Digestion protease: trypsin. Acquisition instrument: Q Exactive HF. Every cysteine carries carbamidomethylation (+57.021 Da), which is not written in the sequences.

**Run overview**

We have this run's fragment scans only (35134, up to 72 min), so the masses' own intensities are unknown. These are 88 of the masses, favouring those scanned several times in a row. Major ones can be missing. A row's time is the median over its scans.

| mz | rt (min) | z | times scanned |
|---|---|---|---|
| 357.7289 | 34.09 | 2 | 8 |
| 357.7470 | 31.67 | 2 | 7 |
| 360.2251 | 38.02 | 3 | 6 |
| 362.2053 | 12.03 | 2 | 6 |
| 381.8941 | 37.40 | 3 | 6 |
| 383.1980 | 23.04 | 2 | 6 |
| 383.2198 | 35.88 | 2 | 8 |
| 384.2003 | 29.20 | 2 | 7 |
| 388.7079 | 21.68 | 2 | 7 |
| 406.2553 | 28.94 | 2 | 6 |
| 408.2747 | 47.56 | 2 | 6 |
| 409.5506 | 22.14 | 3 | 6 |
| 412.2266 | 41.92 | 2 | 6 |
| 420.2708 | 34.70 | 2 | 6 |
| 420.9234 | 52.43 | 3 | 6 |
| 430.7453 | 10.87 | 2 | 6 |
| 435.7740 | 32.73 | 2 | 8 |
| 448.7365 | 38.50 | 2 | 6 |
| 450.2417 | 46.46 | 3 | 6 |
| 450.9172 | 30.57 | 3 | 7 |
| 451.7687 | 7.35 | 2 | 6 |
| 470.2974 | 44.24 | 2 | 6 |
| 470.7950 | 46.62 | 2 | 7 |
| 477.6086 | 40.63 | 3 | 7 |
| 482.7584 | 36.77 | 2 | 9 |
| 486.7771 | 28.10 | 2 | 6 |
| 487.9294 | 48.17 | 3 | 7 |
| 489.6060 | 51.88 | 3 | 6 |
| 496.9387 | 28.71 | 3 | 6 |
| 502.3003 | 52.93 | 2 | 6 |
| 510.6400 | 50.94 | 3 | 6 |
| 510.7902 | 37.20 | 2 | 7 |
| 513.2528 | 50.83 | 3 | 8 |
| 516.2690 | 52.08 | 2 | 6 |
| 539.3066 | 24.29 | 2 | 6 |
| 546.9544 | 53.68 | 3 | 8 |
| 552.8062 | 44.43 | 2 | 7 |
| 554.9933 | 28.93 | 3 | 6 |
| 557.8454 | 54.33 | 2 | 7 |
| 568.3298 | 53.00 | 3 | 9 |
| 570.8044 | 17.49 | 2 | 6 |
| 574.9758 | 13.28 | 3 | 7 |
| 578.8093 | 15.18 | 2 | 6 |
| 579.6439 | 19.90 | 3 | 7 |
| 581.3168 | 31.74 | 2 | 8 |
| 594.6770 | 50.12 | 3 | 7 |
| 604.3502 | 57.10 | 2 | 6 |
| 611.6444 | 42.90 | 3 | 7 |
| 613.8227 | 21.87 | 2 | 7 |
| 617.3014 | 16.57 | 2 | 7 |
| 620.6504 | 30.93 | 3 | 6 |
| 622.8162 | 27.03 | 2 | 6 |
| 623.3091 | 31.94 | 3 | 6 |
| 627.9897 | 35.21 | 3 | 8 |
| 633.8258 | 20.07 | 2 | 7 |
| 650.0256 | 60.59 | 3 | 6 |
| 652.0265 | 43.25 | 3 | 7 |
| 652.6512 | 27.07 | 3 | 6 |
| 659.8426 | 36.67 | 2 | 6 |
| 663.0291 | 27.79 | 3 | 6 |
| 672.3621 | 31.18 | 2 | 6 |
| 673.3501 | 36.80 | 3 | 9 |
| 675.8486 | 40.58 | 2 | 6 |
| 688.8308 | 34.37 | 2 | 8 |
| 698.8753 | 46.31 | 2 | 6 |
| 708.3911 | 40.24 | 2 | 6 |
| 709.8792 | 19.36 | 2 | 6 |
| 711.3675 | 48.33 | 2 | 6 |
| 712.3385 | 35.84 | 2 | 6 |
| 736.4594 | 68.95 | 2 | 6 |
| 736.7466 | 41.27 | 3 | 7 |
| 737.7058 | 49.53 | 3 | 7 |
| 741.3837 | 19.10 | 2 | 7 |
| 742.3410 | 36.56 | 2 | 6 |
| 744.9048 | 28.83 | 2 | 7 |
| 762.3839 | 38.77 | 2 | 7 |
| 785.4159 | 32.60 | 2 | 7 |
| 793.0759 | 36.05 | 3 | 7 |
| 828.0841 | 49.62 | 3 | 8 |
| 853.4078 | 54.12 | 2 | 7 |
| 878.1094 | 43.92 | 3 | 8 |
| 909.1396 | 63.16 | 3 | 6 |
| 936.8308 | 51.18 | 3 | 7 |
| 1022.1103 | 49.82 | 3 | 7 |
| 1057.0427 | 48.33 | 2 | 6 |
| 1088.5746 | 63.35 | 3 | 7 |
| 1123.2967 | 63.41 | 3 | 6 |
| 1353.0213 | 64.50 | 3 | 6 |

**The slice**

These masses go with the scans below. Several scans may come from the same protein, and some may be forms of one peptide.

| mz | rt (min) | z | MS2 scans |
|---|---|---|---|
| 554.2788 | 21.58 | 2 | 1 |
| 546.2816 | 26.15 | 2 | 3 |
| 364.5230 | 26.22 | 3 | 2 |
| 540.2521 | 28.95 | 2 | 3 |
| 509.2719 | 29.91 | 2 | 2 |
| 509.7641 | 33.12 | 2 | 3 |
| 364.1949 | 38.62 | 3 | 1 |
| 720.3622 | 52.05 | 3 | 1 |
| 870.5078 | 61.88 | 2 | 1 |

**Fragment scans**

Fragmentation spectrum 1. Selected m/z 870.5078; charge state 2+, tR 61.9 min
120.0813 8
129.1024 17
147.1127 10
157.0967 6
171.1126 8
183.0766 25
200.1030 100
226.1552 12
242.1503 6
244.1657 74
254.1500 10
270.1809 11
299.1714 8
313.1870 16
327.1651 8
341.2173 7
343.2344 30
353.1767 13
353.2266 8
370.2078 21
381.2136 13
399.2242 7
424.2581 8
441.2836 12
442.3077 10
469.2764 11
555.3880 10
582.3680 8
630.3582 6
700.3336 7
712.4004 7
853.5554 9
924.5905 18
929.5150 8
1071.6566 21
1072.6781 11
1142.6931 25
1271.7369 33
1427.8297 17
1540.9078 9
Fragment matches:
y1	147.1127
y2	244.1657
y3	343.2344
y4	442.3077
y5	555.3880
y8	853.5554
y9	924.5905
y10	1071.6566
y11	1142.6931
y12	1271.7369
y14	1427.8297
y15	1540.9078
b2	200.1030
b3	313.1870
b4	370.2078
b5	469.2764
y1-H2O	129.1024
y2-H2O	226.1552
b2-NH3	183.0766
a5	441.2836
internal GV	157.0967
internal LG	171.1126
internal QL	242.1503
internal LGV	270.1809
internal QLG	299.1714
internal LGVE	399.2242
Imm-F	120.0813
Proposed peptides:
- AQLGVEAFANALLVVPK	0.99

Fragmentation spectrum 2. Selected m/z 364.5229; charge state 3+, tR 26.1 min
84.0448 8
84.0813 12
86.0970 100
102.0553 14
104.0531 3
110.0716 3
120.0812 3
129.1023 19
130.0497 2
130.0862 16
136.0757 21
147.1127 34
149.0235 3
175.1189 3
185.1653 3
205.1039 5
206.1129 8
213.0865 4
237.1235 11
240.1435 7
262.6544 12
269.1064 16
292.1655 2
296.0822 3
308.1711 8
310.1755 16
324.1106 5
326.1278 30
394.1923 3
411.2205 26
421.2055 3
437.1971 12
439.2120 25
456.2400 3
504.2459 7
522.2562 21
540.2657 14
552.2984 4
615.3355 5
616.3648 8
Fragment matches:
y1	147.1127
y2	310.1755
y3	411.2205
y3++	206.1129
y4	540.2657
b2	269.1064
b3	326.1278
b4	439.2120
b5	552.2984
y1-H2O	129.1023
y1-NH3	130.0862
y2-H2O	292.1655
y3-NH3	394.1923
y4-H2O	522.2562
b4-H2O	421.2055
internal HGL	308.1711
Imm-E-H2O	84.0448
Imm-K-NH3	84.0813
Imm-L/I	86.0970
Imm-E	102.0553
Imm-M	104.0531
Imm-H	110.0716
Imm-Y	136.0757
Proposed peptides:
- MHGLIETYK	0.99

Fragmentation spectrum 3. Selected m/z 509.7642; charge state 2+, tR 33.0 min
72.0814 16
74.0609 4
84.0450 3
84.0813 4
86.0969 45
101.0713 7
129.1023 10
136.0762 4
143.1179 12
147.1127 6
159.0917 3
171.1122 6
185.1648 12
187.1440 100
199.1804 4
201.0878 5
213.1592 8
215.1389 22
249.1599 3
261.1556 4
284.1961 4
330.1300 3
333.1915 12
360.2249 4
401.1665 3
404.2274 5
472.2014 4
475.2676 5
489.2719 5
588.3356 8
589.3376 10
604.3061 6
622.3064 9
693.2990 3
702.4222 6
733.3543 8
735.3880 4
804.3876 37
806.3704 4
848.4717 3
Fragment matches:
y1	147.1127
y2	333.1915
y3	404.2274
y4	475.2676
y5	604.3061
y6	733.3543
y7	804.3876
b2	215.1389
y1-H2O	129.1023
a1	74.0609
a2	187.1440
internal AE	201.0878
internal AEQ[Deamidated]	330.1300
internal AEQ[Deamidated]A	401.1665
Imm-E-H2O	84.0450
Imm-K-NH3	84.0813
Imm-L/I	86.0969
Imm-W	159.0917
Proposed peptides:
- TLAEQ[Deamidated]AAWK	0.99

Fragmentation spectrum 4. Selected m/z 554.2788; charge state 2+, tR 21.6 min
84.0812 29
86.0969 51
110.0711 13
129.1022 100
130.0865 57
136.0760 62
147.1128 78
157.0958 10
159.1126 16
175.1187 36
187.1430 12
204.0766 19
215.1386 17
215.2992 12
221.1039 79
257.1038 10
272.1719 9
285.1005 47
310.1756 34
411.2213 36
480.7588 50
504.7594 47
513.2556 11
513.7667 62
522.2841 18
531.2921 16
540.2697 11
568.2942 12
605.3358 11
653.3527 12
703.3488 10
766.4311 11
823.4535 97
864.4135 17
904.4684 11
Against scan 2, the neutral mass is about 16.00 Da heavier. Shared peaks include that scan's y1, y2, y3 and y4. Moved by the same mass: scan 2's b2 to 285.1005, b5 to 568.2942.
Fragment matches:
y1	147.1128
y2	310.1756
y3	411.2213
y4	540.2697
y5	653.3527
y6	766.4311
y7	823.4535
y8++	480.7588
b2	285.1005
b5	568.2942
y1-H2O	129.1022
y1-NH3	130.0865
b2-CH4SO	221.1039
a2	257.1038
Imm-K-NH3	84.0812
Imm-L/I	86.0969
Imm-H	110.0711
Imm-Y	136.0760
Proposed peptides:
- M[Oxidation]HGLIETYK	0.99

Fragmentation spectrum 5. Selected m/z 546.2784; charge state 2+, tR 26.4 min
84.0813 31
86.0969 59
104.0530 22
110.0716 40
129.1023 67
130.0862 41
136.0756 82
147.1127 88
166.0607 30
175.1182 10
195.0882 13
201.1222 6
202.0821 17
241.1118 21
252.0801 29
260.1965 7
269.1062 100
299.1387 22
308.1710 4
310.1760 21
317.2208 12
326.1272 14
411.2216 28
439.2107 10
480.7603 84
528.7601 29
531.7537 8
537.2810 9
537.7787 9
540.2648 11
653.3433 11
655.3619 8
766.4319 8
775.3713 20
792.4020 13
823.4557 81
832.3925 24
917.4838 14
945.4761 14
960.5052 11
Same neutral mass as scan 2, at another charge and at about the same time. The peaks in common include that scan's b2, b3, b4, y1, y2, y3 and y4.
Fragment matches:
y1	147.1127
y2	310.1760
y3	411.2216
y4	540.2648
y5	653.3433
y6	766.4319
y7	823.4557
y8	960.5052
y8++	480.7603
b2	269.1062
b3	326.1272
b4	439.2107
y1-H2O	129.1023
y1-NH3	130.0862
a2	241.1118
precursor-H2O++	537.2810
internal HG	195.0882
internal HGL	308.1710
Imm-K-NH3	84.0813
Imm-L/I	86.0969
Imm-M	104.0530
Imm-H	110.0716
Imm-Y	136.0756
precursor-H2O++ isotope	537.7787
Proposed peptides:
- MHGLIETYK	0.90

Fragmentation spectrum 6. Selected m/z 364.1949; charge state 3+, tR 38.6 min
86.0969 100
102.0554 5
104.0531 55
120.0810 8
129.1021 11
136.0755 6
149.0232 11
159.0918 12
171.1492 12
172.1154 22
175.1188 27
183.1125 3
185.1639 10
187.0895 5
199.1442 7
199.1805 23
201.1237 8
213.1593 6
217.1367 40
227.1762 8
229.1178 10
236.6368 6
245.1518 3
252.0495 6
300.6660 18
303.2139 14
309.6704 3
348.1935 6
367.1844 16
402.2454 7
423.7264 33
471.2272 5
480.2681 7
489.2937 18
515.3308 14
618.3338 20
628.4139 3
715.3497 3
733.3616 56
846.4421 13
Fragment matches:
y1	175.1188
y2	303.2139
y4	618.3338
y4++	309.6704
y5	733.3616
y5++	367.1844
y6	846.4421
y6++	423.7264
y7++	480.2681
y4-H2O++	300.6660
y5-H2O	715.3497
a2	217.1367
internal IL-CO	199.1805
internal LD-CO	201.1237
internal IL	227.1762
internal LD	229.1178
Imm-L/I	86.0969
Imm-E	102.0554
Imm-M	104.0531
Imm-W	159.0918
Proposed peptides:
- MILDWEKR	0.90
- MILDEWKR	0.10
The peaks leave doubt about the order of one residue pair.

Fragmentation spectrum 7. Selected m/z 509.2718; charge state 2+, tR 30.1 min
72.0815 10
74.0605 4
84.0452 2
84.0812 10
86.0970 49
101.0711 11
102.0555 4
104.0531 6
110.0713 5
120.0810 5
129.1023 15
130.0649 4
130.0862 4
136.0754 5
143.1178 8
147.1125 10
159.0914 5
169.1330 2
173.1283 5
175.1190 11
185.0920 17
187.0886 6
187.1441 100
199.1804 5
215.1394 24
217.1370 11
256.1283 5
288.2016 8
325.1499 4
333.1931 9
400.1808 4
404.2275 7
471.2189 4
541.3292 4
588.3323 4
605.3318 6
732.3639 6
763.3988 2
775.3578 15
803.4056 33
Compared with scan 3, this peptide measures about 0.98 Da lighter. Shared peaks include that scan's b2, y1, y2 and y3. Moved by the same mass: scan 3's y6 to 732.3639, y7 to 803.4056.
Fragment matches:
y1	147.1125
y2	333.1931
y3	404.2275
y6	732.3639
y7	803.4056
b2	215.1394
y1-H2O	129.1023
y1-NH3	130.0862
a1	74.0605
a2	187.1441
internal AEQA	400.1808
Imm-E-H2O	84.0452
Imm-K-NH3	84.0812
Imm-L/I	86.0970
Imm-Q	101.0711
Imm-E	102.0555
Imm-W	159.0914
Proposed peptides:
- TLAEQAAWK	0.99

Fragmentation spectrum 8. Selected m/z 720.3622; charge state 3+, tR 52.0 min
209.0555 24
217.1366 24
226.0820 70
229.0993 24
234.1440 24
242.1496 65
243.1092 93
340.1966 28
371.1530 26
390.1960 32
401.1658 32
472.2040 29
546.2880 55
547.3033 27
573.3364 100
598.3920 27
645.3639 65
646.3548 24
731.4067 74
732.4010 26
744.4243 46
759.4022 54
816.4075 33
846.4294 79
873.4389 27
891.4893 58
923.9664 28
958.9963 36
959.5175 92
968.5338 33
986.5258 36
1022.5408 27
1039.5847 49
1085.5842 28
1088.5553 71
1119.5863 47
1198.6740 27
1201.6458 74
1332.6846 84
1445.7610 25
Fragment matches:
y2	234.1440
y5	573.3364
y7	731.4067
y8	846.4294
y9	959.5175
y10	1088.5553
y11	1201.6458
y12	1332.6846
y13	1445.7610
y15++	816.4075
y18++	958.9963
b2	243.1092
b2-NH3	226.0820
internal PNK	340.1966
internal ADVD	401.1658
Proposed peptides:
- NQADVDALMLELDGTPNKSK	0.99

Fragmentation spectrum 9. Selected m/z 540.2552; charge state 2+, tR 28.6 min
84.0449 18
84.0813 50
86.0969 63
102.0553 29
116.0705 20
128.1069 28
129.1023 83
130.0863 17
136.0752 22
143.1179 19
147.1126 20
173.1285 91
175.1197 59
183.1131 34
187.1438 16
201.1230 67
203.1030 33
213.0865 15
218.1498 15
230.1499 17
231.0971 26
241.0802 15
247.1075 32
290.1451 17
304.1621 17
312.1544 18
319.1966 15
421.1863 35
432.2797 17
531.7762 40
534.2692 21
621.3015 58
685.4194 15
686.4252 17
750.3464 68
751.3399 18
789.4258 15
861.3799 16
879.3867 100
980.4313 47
Fragment matches:
y1	175.1197
y2	290.1451
y3	421.1863
y4	534.2692
y5	621.3015
y6	750.3464
y7	879.3867
y8	980.4313
b2	201.1230
y7-H2O	861.3799
b2-H2O	183.1131
b3-H2O	312.1544
a2	173.1285
internal TE-CO	203.1030
internal TE-H2O	213.0865
internal TE	231.0971
Imm-E-H2O	84.0449
Imm-L/I	86.0969
Imm-E	102.0553
Proposed peptides:
- VTEESLMDR	0.99

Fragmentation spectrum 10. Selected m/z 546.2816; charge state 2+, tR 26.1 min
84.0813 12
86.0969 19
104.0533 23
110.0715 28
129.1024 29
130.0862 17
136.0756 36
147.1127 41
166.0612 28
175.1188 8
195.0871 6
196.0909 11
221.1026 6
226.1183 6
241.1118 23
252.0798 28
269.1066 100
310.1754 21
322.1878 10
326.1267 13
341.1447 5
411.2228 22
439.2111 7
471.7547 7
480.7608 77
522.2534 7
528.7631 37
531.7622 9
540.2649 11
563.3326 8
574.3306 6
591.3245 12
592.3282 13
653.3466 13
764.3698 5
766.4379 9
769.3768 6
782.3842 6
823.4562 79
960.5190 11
The same neutral mass as scan 2, in a different charge state and at about the same time. Shared peaks include scan 2's b2, b3, b4, y1, y2, y3 and y4.
Fragment matches:
y1	147.1127
y2	310.1754
y3	411.2228
y4	540.2649
y5	653.3466
y6	766.4379
y7	823.4562
y8	960.5190
y8++	480.7608
b2	269.1066
b3	326.1267
b4	439.2111
b7	782.3842
y1-H2O	129.1024
y1-NH3	130.0862
y4-H2O	522.2534
y8-H2O++	471.7547
b7-H2O	764.3698
a2	241.1118
internal HG	195.0871
Imm-K-NH3	84.0813
Imm-L/I	86.0969
Imm-M	104.0533
Imm-H	110.0715
Imm-Y	136.0756
Proposed peptides:
- MHGLIETYK	0.99

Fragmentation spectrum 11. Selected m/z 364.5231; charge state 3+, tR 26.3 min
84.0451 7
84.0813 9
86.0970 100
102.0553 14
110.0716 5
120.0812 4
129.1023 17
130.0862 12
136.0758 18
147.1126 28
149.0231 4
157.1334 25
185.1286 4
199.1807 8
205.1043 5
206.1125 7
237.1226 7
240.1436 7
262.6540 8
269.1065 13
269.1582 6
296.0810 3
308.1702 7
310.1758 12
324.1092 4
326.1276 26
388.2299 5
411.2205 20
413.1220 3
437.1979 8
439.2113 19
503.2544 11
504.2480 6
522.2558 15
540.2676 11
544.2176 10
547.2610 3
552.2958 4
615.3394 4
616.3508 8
Same precursor as scan 2 and at about the same time. Shared peaks include scan 2's b3, b4, b5, y1, y2, y3, y3++ and y4.
Fragment matches:
y1	147.1126
y2	310.1758
y3	411.2205
y3++	206.1125
y4	540.2676
b2	269.1065
b3	326.1276
b4	439.2113
b5	552.2958
y1-H2O	129.1023
y1-NH3	130.0862
y4-H2O	522.2558
internal HGL	308.1702
Imm-E-H2O	84.0451
Imm-K-NH3	84.0813
Imm-L/I	86.0970
Imm-E	102.0553
Imm-H	110.0716
Imm-Y	136.0758
Proposed peptides:
- MHGLIETYK	0.99

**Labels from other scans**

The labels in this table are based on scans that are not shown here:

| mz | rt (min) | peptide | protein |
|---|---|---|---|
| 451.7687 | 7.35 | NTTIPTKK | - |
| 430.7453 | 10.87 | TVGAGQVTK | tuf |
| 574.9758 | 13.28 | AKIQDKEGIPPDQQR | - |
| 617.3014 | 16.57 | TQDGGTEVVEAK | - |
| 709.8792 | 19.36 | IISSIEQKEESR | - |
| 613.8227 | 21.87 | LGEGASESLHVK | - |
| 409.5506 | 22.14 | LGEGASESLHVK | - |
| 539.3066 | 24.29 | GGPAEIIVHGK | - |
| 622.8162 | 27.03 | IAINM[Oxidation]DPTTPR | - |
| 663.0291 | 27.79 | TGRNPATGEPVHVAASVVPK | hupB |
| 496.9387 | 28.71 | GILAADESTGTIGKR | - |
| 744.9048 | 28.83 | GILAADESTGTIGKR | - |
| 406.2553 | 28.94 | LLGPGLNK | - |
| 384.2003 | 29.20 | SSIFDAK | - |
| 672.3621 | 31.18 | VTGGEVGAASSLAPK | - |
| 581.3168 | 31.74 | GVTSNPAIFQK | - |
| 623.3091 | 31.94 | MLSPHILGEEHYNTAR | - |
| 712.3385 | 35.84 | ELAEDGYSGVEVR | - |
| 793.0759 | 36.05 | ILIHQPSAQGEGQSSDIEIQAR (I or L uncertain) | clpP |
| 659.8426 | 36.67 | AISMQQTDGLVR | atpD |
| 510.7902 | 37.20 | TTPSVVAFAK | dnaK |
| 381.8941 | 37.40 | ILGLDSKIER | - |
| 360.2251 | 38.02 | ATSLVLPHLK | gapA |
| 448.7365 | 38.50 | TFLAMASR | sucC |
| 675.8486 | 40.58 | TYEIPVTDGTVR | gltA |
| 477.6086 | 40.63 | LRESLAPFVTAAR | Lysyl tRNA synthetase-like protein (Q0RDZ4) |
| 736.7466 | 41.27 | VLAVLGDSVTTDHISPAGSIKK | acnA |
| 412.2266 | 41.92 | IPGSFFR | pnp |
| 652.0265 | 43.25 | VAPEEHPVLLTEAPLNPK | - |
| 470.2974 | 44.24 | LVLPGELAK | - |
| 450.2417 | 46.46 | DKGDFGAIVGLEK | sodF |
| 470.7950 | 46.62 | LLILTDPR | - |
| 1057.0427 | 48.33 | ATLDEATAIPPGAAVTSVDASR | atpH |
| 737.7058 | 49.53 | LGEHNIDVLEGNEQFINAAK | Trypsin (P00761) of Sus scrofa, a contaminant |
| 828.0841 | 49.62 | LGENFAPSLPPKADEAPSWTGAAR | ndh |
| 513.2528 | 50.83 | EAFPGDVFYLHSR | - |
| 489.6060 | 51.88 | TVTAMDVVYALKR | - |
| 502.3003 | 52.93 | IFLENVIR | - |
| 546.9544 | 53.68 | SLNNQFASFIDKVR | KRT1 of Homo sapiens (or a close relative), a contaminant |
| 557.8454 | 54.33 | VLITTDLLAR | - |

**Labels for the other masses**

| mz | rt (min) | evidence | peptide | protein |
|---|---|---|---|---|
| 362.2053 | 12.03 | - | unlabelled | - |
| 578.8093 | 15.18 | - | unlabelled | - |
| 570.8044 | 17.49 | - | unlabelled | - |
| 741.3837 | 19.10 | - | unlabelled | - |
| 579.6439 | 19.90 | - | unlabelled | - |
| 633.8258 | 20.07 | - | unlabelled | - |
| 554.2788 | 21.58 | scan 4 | M[Oxidation]HGLIETYK | - |
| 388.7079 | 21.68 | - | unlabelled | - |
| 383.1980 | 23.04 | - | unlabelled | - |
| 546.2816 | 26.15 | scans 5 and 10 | MHGLIETYK | - |
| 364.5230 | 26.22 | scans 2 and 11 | MHGLIETYK | - |
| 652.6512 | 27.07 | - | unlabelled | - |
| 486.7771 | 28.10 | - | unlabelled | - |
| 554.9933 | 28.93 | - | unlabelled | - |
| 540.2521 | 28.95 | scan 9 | VTEESLMDR | - |
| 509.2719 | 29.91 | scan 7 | TLAEQAAWK | - |
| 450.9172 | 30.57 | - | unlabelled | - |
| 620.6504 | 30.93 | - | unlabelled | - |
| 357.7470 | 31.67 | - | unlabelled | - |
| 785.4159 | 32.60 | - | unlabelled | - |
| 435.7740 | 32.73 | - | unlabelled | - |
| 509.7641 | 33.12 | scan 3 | TLAEQ[Deamidated]AAWK | - |
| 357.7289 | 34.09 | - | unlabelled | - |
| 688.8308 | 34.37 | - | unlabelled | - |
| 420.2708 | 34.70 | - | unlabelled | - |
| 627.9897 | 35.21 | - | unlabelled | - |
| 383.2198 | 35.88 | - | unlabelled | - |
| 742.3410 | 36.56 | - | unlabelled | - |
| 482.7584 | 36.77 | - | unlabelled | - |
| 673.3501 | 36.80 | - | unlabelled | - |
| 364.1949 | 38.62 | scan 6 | MILDWEKR | - |
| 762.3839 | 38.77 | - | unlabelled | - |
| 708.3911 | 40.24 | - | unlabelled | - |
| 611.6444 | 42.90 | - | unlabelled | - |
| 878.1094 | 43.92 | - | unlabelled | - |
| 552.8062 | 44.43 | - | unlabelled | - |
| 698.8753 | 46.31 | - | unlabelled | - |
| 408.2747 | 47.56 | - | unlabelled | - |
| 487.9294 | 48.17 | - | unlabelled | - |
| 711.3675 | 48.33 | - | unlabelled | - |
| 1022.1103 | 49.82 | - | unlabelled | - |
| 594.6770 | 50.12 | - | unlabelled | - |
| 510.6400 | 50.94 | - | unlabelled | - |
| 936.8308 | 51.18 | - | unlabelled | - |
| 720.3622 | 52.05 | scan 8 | NQADVDALMLELDGTPNKSK | - |
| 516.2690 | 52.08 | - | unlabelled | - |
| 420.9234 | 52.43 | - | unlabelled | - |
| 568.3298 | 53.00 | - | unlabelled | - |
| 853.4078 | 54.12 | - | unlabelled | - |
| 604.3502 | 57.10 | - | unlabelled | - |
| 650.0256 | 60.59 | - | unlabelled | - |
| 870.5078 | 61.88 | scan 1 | AQLGVEAFANALLVVPK | - |
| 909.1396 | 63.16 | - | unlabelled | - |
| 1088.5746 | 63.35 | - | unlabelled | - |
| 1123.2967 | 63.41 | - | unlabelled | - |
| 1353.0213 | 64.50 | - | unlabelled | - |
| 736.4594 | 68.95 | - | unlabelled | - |